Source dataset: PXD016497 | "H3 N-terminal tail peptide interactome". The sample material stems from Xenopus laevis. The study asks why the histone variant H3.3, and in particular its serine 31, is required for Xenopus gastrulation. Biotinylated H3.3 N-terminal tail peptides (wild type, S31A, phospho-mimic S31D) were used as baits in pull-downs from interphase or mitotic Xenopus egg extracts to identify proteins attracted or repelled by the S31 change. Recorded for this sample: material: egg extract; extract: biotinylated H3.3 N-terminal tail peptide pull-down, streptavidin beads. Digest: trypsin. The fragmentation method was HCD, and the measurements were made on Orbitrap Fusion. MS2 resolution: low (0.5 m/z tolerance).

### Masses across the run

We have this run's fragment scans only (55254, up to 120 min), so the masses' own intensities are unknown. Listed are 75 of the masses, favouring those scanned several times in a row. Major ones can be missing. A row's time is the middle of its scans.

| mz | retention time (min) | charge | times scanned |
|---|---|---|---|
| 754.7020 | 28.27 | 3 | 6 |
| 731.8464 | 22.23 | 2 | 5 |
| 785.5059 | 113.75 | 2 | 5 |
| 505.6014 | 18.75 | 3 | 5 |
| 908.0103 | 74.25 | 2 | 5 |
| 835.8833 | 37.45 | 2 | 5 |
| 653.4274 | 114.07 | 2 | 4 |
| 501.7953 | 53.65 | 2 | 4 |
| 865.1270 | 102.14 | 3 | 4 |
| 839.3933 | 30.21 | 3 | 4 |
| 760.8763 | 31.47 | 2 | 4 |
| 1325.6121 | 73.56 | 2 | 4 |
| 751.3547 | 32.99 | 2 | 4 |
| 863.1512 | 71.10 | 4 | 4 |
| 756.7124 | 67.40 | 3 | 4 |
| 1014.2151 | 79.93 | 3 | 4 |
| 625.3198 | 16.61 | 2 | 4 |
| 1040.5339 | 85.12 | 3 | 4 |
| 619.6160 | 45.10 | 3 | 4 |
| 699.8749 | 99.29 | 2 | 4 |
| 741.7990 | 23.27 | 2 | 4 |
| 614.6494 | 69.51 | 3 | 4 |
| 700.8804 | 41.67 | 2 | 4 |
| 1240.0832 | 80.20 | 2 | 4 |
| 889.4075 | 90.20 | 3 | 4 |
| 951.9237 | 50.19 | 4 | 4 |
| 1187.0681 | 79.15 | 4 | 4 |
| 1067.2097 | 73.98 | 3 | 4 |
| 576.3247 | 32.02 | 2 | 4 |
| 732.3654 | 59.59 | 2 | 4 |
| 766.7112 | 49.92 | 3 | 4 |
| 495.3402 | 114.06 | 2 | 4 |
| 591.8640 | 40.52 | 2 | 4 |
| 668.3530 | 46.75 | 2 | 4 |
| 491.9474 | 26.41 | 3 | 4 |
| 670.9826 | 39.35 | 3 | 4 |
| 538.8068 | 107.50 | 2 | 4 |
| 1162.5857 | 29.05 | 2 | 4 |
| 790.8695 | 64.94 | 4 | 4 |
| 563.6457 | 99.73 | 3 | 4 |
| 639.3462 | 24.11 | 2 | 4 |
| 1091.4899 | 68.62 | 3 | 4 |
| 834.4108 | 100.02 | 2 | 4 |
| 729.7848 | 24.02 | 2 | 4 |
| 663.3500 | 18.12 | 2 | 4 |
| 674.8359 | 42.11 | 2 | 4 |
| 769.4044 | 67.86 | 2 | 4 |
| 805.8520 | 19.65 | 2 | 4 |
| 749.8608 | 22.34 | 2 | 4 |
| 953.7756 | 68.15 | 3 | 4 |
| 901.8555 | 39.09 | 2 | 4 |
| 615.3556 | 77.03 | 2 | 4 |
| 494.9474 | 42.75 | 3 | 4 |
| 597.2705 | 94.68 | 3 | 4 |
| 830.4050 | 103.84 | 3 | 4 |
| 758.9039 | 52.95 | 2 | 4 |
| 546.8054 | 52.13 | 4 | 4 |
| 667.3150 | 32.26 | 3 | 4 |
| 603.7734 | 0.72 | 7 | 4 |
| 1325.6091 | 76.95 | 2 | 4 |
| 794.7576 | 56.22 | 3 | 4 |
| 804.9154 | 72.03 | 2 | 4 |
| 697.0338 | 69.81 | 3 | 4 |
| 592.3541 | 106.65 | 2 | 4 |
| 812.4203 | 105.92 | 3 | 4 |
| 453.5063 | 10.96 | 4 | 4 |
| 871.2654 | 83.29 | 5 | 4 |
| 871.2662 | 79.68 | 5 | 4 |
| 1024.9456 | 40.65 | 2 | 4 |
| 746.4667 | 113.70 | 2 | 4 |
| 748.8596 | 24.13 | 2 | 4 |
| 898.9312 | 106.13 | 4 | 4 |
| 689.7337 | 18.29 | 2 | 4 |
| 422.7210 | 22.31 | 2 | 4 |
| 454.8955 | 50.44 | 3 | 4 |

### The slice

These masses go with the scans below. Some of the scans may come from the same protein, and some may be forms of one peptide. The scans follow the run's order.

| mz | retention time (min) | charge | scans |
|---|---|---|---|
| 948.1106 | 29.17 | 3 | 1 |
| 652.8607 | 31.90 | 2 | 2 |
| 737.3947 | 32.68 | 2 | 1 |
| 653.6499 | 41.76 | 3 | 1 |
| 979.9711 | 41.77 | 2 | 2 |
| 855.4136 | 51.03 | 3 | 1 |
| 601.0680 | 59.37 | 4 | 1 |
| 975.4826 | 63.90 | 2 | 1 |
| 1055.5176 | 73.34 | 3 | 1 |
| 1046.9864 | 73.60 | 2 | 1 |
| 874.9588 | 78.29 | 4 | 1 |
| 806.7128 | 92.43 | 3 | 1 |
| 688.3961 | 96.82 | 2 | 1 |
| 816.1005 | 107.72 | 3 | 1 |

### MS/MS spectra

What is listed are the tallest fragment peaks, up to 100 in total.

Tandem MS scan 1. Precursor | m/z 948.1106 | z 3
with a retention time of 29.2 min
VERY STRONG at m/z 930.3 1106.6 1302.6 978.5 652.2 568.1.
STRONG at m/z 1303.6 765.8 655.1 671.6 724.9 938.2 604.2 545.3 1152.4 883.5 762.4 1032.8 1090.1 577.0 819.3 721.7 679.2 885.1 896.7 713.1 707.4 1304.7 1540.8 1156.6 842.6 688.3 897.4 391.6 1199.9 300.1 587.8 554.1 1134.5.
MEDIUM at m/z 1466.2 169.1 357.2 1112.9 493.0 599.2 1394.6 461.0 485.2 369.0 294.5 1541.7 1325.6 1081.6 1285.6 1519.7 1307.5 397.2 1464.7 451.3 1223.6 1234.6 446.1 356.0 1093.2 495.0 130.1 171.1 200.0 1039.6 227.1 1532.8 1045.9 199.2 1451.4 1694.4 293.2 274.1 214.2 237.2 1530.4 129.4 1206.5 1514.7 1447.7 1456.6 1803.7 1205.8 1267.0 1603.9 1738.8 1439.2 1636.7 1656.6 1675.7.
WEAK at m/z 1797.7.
Suggested sequence: TSAHPSAMNGPTATSEPVQAEVTQSDTK
Assignment confidence: fairly confident
Marked peaks: y6 679.2; y9 978.5; y10 1106.6; y12 1302.6; y17^2 896.7; b4 397.2; b4^2 199.2; b7 652.2; b9 897.4; b12 1152.4; b12^2 577.0; b17^2 819.3; b21^2 1032.8; y1-NH3 130.1; y12-NH3 1285.6; b2-H2O 171.1; b12-H2O 1134.5; b13-NH3 1206.5; b13 or y24^2 1223.6; y12 isotope 1303.6

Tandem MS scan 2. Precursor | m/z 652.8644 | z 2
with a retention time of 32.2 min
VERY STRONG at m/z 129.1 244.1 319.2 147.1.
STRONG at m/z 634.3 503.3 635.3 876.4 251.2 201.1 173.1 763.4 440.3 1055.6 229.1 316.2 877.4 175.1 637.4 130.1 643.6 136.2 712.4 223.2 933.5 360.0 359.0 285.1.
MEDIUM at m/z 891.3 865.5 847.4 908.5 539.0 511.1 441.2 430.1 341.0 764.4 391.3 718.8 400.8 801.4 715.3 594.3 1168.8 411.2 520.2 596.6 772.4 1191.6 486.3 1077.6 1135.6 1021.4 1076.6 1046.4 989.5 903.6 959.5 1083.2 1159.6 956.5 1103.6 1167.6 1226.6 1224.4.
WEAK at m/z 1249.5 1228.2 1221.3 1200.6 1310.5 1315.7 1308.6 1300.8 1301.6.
Suggested sequence: LDSILEGHPVPK
Assignment confidence: confident
Marked peaks: y1 147.1; y2 244.1; y4 440.3; y6 634.3; y7 763.4; y8 876.4; y9 989.5; y10 1076.6; y10^2 539.0; y11 1191.6; y11^2 596.6; b2 229.1; b3 316.2; b8 865.5; y1-H2O 129.1; b4-H2O 411.2; b8-H2O 847.4; a2 201.1; precursor-H2O^2 643.6; y7 isotope 764.4; y8 isotope 877.4

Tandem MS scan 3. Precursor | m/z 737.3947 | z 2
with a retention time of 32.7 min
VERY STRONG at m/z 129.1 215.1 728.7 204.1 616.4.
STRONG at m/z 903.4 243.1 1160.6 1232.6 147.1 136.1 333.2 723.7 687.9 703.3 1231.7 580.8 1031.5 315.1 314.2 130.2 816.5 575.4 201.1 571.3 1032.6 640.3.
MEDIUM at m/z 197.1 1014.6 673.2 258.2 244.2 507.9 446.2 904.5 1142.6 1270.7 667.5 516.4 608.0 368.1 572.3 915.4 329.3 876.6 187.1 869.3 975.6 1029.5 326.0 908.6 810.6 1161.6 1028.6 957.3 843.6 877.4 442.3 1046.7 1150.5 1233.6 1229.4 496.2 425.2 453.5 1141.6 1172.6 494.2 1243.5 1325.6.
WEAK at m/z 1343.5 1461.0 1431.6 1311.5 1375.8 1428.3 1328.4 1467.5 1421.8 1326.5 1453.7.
Suggested sequence: ELAEQSIKEIEGK
Assignment confidence: confident
Marked peaks: y1 147.1; y2 204.1; y3 333.2; y4 446.2; y5 575.4; y6 703.3; y7 816.5; y8 903.4; y9 1031.5; y9^2 516.4; y10 1160.6; y10^2 580.8; y11 1231.7; y11^2 616.4; b2 243.1; b3 314.2; b5 571.3; b9 1028.6; b10 1141.6; b11 1270.7; y1-H2O 129.1; y2-NH3 187.1; y3-H2O 315.1; y9-NH3 1014.6; y10-H2O 1142.6; b4-H2O 425.2; b6-H2O 640.3; a2 215.1; precursor-H2O^2 728.7; y8 isotope 904.5; y9 isotope 1032.6; y10 isotope 1161.6

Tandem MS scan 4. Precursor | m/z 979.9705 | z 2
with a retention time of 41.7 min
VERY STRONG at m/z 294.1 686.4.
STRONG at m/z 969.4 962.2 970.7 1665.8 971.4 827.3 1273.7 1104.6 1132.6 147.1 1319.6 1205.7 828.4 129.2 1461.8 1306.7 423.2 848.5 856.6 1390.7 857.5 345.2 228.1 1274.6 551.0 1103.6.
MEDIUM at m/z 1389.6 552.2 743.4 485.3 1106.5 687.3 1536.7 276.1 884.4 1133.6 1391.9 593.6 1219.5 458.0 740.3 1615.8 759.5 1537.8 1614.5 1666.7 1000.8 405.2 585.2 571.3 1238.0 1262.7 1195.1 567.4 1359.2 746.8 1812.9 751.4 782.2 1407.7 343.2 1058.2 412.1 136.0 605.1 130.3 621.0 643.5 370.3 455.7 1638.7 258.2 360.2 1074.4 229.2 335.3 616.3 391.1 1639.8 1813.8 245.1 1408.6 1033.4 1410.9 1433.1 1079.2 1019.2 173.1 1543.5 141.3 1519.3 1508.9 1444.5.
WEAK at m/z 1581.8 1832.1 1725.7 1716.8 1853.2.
Suggested sequence: TSRPEDAVIYSSTEEFK
Assignment confidence: confident
Marked peaks: y1 147.1; y2 294.1; y3 423.2; y7 827.3; y9 1103.6; y11 1273.7; y13^2 759.5; b3 345.2; b5 571.3; b6 686.4; b8 856.6; b9 969.4; b9^2 485.3; b10 1132.6; b11 1219.5; b12 1306.7; b13 1407.7; b14 1536.7; b15 1665.8; b16 1812.9; y1-H2O 129.2; y2-H2O 276.1; y3-H2O 405.2; b13-H2O 1389.6; b13-NH3 1390.7; a10 1104.6; y6 or b7-NH3 740.3; precursor-H2O^2 971.4; imm Y 136.0; b6 isotope 687.3; y7 isotope 828.4; b10 isotope 1133.6; y11 isotope 1274.6; b13 isotope 1408.6; b14 isotope 1537.8; b15 isotope 1666.7; b16 isotope 1813.8

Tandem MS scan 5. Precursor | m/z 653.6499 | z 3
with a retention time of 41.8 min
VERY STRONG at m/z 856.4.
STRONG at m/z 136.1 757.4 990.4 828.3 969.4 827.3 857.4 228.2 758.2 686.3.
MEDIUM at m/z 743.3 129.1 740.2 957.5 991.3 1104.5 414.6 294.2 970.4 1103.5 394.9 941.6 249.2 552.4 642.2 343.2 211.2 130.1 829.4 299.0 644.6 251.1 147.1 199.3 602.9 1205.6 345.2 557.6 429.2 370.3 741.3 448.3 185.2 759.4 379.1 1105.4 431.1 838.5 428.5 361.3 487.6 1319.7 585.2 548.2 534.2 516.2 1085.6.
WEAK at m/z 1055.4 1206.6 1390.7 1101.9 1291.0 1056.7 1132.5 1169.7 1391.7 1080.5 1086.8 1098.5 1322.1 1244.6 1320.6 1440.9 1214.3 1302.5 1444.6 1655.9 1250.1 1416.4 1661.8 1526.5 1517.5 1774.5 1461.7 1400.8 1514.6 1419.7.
Same neutral mass as scan 4, at another charge and at about the same time. Recurring here: that scan's b6, b8, b9, b10, y1, y2, y7 and y9.
Suggested sequence: TSRPEDAVIYSSTEEFK
Assignment confidence: confident
Marked peaks: y1 147.1; y2 294.2; y7 827.3; y8 990.4; y9 1103.5; b3 345.2; b6 686.3; b7 757.4; b7^2 379.1; b8 856.4; b8^2 428.5; b9 969.4; b10 1132.5; y1-H2O 129.1; y4-H2O 534.2; y9-H2O 1085.6; b13-NH3 1390.7; a10 1104.5; y9^2 or y4 552.4; y6 or b7-NH3 740.2; imm Y 136.1; b7 isotope 758.2; b8 isotope 857.4; b9 isotope 970.4; y8 isotope 991.3; b13-NH3 isotope 1391.7

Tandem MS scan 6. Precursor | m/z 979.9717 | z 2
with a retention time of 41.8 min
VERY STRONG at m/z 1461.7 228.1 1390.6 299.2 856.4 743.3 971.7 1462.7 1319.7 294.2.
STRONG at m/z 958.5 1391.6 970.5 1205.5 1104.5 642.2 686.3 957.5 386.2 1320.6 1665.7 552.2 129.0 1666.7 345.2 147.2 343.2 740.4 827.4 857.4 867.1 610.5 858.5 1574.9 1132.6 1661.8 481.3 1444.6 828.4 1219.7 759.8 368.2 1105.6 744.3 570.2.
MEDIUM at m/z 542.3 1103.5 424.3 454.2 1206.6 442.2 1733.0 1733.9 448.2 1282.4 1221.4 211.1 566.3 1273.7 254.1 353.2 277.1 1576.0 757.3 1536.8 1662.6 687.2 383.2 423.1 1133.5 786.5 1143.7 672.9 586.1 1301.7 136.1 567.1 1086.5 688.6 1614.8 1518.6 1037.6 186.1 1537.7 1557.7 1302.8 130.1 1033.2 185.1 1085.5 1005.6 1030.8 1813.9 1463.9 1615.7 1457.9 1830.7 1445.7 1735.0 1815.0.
The same neutral mass as scan 5, in a different charge state and at about the same time. The peaks in common include scan 5's b6, b7, b8, b10, y1, y2, y7 and y9.
Suggested sequence: TSRPEDAVIYSSTEEFK
Assignment confidence: confident
Marked peaks: y1 147.2; y2 294.2; y3 423.1; y4 552.2; y6 740.4; y7 827.4; y9 1103.5; y11 1273.7; y14 1614.8; b3 345.2; b4 442.2; b6 686.3; b7 757.3; b8 856.4; b10 1132.6; b11 1219.7; b11^2 610.5; b14 1536.8; b15 1665.7; y1-H2O 129.0; y2-NH3 277.1; y9-H2O 1085.5; y9-NH3 1086.5; b4-H2O 424.3; b13-NH3 1390.6; b14-H2O 1518.6; y13^2 or b14-H2O^2 759.8; imm Y 136.1; b6 isotope 687.2; b8 isotope 857.4; b10 isotope 1133.5; b13-NH3 isotope 1391.6; b14 isotope 1537.7; y14 isotope 1615.7; b15 isotope 1666.7

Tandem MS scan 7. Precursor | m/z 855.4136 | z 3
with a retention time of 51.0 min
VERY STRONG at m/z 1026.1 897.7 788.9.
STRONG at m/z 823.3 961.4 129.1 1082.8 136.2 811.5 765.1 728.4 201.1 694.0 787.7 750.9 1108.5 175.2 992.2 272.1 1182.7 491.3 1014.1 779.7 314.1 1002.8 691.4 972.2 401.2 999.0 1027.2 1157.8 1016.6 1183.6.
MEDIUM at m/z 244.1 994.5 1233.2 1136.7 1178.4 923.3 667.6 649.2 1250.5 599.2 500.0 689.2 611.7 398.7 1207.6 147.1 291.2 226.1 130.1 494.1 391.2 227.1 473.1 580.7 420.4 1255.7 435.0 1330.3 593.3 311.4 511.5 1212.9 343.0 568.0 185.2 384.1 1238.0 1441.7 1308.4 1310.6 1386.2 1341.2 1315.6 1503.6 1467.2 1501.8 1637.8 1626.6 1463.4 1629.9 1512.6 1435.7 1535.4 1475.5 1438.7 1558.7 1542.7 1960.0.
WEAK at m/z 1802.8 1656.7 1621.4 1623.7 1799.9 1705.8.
Suggested sequence: SLAEIEKEYDYSFRTEQSAAAR
Assignment confidence: confident
Marked peaks: y1 175.2; y10 1136.7; y12^2 694.0; y13 1501.8; y15^2 897.7; y16^2 961.4; y17^2 1026.1; y18^2 1082.8; y19^3 765.1; y20^2 1182.7; b2 201.1; b3 272.1; b4 401.2; b10 1178.4; b13-NH3 1558.7; a3 244.1; imm Y 136.2

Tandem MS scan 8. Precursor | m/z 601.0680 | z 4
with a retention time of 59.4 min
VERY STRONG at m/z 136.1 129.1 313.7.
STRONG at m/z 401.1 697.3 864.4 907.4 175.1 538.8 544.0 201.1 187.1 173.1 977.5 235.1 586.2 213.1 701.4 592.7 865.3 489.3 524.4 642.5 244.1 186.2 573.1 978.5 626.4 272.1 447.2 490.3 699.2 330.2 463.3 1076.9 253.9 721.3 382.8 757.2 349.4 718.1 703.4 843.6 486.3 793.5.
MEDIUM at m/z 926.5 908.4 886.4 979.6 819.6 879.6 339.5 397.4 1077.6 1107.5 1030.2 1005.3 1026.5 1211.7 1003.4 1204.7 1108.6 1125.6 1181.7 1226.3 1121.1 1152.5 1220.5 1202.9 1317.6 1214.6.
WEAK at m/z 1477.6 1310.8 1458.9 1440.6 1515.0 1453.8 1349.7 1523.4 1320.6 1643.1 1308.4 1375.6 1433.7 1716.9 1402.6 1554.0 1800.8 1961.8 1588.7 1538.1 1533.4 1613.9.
Suggested sequence: EGGPFRAPIAETVVLYDGEKPR
Assignment confidence: confident
Marked peaks: y1 175.1; y2 272.1; y5 586.2; y6 701.4; y7 864.4; y8 977.5; y8^2 489.3; y9^2 538.8; y12^2 703.4; y16^2 879.6; b2 187.1; b3 244.1; b9^2 463.3; b11 1125.6; y13-H2O 1458.9; b7-H2O 697.3; b9-H2O 907.4; imm Y 136.1; y7 isotope 865.3; b9-H2O isotope 908.4; y8 isotope 978.5

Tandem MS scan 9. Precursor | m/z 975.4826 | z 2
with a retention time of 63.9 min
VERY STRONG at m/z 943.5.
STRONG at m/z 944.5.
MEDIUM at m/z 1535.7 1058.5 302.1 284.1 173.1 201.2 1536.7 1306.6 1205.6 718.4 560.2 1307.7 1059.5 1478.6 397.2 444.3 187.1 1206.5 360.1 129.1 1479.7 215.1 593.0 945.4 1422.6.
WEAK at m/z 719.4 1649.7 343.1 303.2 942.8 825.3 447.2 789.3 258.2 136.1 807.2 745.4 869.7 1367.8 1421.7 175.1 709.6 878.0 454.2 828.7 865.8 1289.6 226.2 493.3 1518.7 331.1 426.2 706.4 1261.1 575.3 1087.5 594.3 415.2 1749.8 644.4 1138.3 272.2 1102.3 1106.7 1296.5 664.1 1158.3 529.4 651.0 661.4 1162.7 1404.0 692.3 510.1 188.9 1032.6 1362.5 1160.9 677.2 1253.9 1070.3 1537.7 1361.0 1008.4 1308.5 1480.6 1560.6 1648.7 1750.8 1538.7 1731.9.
Suggested sequence: TVTLGGDTFDPQGTLSGGAR
Assignment confidence: confident
Marked peaks: y1 175.1; y3 303.2; y4 360.1; y5 447.2; y6 560.2; y7 661.4; y8 718.4; y10 943.5; y11 1058.5; y12 1205.6; y13 1306.6; y14 1421.7; y15 1478.6; y16 1535.7; y17 1648.7; y18 1749.8; b2 201.2; b3 302.1; b4 415.2; b8 745.4; y4-NH3 343.1; y16-NH3 1518.7; y18-H2O 1731.9; b3-H2O 284.1; b4-H2O 397.2; b5-H2O 454.2; a2 173.1; a5 444.3; y8 isotope 719.4; y10 isotope 944.5; y11 isotope 1059.5; y12 isotope 1206.5; y13 isotope 1307.7; y15 isotope 1479.7; y16 isotope 1536.7; y18 isotope 1750.8

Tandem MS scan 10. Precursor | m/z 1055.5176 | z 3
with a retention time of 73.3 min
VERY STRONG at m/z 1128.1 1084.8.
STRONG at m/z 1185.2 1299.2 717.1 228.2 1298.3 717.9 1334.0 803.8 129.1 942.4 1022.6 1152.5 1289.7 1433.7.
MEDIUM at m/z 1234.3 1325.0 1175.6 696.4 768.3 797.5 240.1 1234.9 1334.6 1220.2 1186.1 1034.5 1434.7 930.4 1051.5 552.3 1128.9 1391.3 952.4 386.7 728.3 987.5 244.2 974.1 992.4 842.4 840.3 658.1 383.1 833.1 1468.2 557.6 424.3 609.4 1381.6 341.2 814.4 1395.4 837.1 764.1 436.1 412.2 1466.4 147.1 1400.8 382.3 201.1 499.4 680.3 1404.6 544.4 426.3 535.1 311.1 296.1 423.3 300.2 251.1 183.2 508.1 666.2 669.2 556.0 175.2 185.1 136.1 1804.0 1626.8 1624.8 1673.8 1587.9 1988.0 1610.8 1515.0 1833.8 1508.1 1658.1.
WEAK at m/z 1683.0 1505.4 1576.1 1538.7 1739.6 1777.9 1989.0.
Suggested sequence: GTVQLAGAVISPSDEDSHTFTVNAASGELYK
Assignment confidence: confident
Marked peaks: y1 147.1; y3 423.3; y4 552.3; y5 609.4; y6 696.4; y9 952.4; y10 1051.5; y11 1152.5; y13 1400.8; y15 1624.8; y16 1739.6; y18^2 992.4; y20^2 1084.8; y21^2 1128.1; y23^2 1234.3; y25^2 1298.3; y26^2 1334.0; b9 797.5; b17^2 814.4; b25^2 1234.9; y1-H2O 129.1; y10-NH3 1034.5; b3-H2O 240.1; b8-H2O 680.3; b17-NH3 1610.8; b5 or b11^2 499.4; imm Y 136.1

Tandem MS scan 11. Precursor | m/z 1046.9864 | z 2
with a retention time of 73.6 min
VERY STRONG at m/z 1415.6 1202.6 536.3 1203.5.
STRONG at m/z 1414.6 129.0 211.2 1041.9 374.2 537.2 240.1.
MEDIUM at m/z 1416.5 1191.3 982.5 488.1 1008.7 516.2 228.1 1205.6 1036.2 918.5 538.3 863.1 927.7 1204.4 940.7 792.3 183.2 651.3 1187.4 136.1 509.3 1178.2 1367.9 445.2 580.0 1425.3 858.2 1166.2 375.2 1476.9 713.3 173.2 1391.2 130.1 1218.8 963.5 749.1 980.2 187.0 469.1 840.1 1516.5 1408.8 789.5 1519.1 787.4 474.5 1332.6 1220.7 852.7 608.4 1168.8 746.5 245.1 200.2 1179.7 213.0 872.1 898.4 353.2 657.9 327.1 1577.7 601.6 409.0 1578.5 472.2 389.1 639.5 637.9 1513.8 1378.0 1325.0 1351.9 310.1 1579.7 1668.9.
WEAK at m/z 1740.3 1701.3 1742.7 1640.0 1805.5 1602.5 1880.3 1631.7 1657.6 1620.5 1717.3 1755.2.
Suggested sequence: AAPLYYPDPYGAYDPTYR
Assignment confidence: fairly confident
Marked peaks: y4 536.3; y5 651.3; y10 1202.6; y12 1414.6; y13 1577.7; y13^2 789.5; b3 240.1; b4 353.2; b5 516.2; imm Y 136.1; y4 isotope 537.2; y10 isotope 1203.5; y13 isotope 1578.5

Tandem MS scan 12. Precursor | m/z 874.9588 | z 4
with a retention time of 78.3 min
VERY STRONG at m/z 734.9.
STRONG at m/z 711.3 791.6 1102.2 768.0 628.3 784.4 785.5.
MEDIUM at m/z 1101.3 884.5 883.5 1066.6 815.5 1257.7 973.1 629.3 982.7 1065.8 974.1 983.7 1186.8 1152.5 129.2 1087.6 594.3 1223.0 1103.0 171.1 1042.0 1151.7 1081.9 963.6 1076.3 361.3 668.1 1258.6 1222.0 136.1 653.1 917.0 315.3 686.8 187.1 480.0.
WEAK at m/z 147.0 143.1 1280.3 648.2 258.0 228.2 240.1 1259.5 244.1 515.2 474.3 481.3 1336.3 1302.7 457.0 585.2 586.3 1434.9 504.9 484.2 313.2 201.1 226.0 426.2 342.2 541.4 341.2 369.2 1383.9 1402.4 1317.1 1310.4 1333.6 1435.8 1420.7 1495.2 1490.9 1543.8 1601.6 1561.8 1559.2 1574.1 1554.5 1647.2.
Suggested sequence: unassigned

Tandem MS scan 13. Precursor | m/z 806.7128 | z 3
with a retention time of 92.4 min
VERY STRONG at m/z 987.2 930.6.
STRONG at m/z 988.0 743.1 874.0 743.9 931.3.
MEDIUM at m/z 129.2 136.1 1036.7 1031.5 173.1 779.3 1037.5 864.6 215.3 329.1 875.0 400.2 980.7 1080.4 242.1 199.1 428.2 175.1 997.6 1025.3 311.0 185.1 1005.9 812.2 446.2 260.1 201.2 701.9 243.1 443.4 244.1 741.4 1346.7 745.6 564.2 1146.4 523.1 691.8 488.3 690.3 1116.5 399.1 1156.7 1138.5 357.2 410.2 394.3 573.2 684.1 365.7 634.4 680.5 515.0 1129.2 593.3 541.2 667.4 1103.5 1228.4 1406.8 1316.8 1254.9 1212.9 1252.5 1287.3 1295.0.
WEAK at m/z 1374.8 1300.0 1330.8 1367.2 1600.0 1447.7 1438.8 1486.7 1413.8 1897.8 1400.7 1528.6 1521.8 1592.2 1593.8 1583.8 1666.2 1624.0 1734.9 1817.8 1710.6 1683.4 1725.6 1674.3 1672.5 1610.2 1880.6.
Suggested sequence: DGSSVLLFDTRDDGEAFFAAER
Assignment confidence: confident
Marked peaks: y1 175.1; y5 593.3; y9 997.6; y13^2 743.1; y15^2 874.0; y16^2 930.6; y18^2 1036.7; y19^2 1080.4; b2 173.1; b3 260.1; y3-H2O 357.2; b3-H2O 242.1; b4-H2O 329.1; b6-H2O 541.2; b5-H2O or y4-H2O 428.2; y4 or b5 446.2; y17^2 or b18^2 987.2

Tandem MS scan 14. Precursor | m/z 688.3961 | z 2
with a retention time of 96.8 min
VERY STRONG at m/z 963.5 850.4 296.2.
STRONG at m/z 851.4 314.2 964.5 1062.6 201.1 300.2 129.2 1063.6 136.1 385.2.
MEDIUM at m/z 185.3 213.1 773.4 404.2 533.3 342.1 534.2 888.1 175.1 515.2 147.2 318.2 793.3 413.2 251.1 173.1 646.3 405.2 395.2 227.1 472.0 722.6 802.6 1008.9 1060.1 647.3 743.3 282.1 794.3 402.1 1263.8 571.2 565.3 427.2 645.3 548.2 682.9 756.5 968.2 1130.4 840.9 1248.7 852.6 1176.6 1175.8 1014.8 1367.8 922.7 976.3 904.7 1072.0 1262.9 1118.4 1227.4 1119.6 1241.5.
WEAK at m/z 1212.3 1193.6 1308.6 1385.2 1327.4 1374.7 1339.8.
Suggested sequence: LSLVLGFLEADAK
Assignment confidence: confident
Marked peaks: y1 147.2; y4 404.2; y5 533.3; y6 646.3; y7 793.3; y8 850.4; y9 963.5; y10 1062.6; y11 1175.8; b2 201.1; b3 314.2; b4 413.2; y5-H2O 515.2; b3-H2O 296.2; b4-H2O 395.2; a2 173.1; a4 385.2; y8 isotope 851.4; y9 isotope 964.5; y10 isotope 1063.6

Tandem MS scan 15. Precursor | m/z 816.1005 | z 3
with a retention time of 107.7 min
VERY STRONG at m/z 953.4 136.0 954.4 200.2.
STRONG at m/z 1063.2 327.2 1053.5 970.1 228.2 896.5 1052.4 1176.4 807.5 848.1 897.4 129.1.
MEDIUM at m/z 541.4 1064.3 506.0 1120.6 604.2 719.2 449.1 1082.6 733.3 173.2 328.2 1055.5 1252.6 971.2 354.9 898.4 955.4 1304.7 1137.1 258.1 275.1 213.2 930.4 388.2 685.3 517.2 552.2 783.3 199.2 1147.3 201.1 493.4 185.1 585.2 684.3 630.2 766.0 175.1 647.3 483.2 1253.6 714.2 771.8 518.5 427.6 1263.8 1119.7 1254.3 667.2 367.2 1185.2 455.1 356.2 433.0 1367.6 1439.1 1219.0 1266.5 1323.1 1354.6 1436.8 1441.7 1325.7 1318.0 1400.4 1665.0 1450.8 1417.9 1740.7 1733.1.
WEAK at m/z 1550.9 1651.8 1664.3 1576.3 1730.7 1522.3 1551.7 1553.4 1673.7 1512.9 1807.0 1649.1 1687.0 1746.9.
Suggested sequence: NLVGADNVNLALSLVGYESELQK
Assignment confidence: confident
Marked peaks: y2 275.1; y3 388.2; y4 517.2; y5 604.2; y6 733.3; y7 896.5; y8 953.4; y9 1052.4; y11 1252.6; y13 1436.8; y13^2 719.2; b2 228.2; b3 327.2; b5 455.1; b7 684.3; b8 783.3; b10^2 506.0; b11^2 541.4; b16 1550.9; y1-H2O 129.1; y2-NH3 258.1; b6-H2O 552.2; b7-NH3 667.2; a2 200.2; b4-NH3 or y6^2 367.2; imm Y 136.0; y8 isotope 954.4; y11 isotope 1253.6; b16 isotope 1551.7

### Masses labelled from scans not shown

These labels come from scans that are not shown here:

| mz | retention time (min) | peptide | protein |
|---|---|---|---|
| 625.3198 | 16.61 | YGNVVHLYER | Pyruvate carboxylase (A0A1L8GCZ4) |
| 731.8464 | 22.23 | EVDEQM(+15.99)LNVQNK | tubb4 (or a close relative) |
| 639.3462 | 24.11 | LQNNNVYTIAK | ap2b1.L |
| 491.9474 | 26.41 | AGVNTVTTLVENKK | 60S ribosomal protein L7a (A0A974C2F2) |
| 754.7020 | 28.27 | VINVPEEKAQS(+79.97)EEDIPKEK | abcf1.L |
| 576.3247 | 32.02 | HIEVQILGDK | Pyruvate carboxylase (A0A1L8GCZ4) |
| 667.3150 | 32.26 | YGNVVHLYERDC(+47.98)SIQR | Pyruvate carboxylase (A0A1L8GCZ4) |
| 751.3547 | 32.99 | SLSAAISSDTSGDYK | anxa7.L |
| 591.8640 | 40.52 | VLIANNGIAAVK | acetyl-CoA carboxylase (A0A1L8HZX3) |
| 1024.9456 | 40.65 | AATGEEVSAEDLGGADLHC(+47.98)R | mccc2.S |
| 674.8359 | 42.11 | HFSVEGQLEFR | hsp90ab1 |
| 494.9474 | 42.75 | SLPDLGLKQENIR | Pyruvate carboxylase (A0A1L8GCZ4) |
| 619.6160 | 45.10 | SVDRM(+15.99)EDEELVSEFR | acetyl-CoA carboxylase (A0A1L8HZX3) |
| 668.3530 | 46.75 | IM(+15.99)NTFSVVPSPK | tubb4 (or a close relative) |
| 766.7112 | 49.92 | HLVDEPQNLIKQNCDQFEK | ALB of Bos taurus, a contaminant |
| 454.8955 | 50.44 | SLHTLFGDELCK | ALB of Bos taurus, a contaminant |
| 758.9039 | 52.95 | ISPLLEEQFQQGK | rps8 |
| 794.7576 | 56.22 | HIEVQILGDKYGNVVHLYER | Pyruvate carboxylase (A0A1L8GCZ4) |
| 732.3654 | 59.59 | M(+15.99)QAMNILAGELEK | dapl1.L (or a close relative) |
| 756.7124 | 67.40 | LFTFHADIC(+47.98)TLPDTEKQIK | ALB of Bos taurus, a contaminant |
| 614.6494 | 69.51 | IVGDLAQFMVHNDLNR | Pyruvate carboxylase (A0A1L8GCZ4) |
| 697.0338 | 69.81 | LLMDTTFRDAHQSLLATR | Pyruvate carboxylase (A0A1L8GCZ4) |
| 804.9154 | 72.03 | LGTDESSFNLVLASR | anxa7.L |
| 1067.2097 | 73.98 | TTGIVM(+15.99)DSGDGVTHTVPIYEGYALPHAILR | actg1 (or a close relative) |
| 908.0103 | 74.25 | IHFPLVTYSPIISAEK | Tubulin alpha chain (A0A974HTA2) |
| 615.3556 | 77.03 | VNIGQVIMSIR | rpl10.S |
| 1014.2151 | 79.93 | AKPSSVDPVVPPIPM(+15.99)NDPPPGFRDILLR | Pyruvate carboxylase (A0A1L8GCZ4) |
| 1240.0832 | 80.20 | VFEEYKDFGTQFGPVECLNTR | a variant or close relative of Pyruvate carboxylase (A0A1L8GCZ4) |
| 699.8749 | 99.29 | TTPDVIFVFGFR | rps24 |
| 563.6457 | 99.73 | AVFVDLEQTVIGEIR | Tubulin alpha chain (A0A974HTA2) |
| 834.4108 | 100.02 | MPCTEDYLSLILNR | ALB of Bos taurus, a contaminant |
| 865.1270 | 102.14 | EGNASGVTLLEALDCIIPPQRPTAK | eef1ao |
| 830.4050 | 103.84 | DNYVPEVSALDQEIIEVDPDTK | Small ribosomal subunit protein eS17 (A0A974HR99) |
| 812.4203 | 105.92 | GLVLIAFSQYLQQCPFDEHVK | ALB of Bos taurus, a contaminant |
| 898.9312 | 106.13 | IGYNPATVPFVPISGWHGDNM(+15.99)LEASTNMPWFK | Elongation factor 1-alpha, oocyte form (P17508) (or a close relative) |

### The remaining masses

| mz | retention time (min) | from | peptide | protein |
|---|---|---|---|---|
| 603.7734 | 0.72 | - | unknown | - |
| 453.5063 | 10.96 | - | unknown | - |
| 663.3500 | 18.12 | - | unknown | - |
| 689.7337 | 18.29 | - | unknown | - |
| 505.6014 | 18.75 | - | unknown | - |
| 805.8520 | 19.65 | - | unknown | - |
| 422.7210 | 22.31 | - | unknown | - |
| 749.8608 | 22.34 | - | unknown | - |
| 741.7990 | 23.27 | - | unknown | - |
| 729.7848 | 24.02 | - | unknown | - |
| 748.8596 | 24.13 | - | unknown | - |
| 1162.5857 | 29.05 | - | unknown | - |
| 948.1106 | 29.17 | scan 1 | TSAHPSAMNGPTATSEPVQAEVTQSDTK | spats2.S |
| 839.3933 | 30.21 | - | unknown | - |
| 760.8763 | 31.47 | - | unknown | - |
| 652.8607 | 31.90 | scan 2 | LDSILEGHPVPK | tkt.L |
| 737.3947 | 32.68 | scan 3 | ELAEQSIKEIEGK | tkt.L |
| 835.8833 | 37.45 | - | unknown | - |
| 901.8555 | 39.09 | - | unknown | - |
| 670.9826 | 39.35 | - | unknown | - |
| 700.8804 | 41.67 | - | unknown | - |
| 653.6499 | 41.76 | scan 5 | TSRPEDAVIYSSTEEFK | tkt.L |
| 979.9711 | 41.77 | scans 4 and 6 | TSRPEDAVIYSSTEEFK | tkt.L |
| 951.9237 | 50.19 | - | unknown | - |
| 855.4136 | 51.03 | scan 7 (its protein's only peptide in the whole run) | SLAEIEKEYDYSFRTEQSAAAR | mvb12b.S (rests on one peptide) |
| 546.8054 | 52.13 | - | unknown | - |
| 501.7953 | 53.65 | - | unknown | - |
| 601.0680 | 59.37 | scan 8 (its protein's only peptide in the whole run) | EGGPFRAPIAETVVLYDGEKPR | mrpl32.S (rests on one peptide) |
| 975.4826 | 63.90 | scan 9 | TVTLGGDTFDPQGTLSGGAR | smc2 |
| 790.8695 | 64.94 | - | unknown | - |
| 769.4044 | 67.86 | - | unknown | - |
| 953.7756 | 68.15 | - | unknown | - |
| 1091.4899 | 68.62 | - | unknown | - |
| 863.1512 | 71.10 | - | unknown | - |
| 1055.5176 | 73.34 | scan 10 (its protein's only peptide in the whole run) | GTVQLAGAVISPSDEDSHTFTVNAASGELYK | osbpl11.L (rests on one peptide) |
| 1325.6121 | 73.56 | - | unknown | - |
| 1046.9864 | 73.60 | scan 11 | AAPLYYPDPYGAYDPTYR | sec16a.S |
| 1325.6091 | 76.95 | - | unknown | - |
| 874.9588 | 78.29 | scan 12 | unknown | - |
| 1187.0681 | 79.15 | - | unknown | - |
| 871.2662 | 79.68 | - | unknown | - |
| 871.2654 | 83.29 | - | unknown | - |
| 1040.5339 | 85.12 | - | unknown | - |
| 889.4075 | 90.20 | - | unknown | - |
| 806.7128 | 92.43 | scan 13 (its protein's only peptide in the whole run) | DGSSVLLFDTRDDGEAFFAAER | usp40.L (rests on one peptide) |
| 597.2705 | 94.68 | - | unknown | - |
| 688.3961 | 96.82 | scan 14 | LSLVLGFLEADAK | a variant or close relative of dnmt1 |
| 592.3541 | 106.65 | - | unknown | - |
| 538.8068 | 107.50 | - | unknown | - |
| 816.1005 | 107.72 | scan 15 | NLVGADNVNLALSLVGYESELQK | smc2 |
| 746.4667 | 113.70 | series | likely a PEG-type polymer or detergent, in a series 44.026 Da apart in neutral mass | - |
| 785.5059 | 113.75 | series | likely a PEG-type polymer or detergent, in a series 44.026 Da apart in neutral mass | - |
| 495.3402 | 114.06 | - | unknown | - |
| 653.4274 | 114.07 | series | likely a PEG-type polymer or detergent, in a series 44.026 Da apart in neutral mass | - |

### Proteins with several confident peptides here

- Scans 2, 3, 4, 5 and 6: 3 peptides of Transketolase (tkt.L, Q6PAD4). These scans cover residues 103-114, 265-277 and 472-488 of its 627 residues.
- Scans 9 and 15: 2 peptides of Structural maintenance of chromosomes protein 2 (smc2, P50533). These scans cover residues 597-619 and 650-669 of its 1203 residues.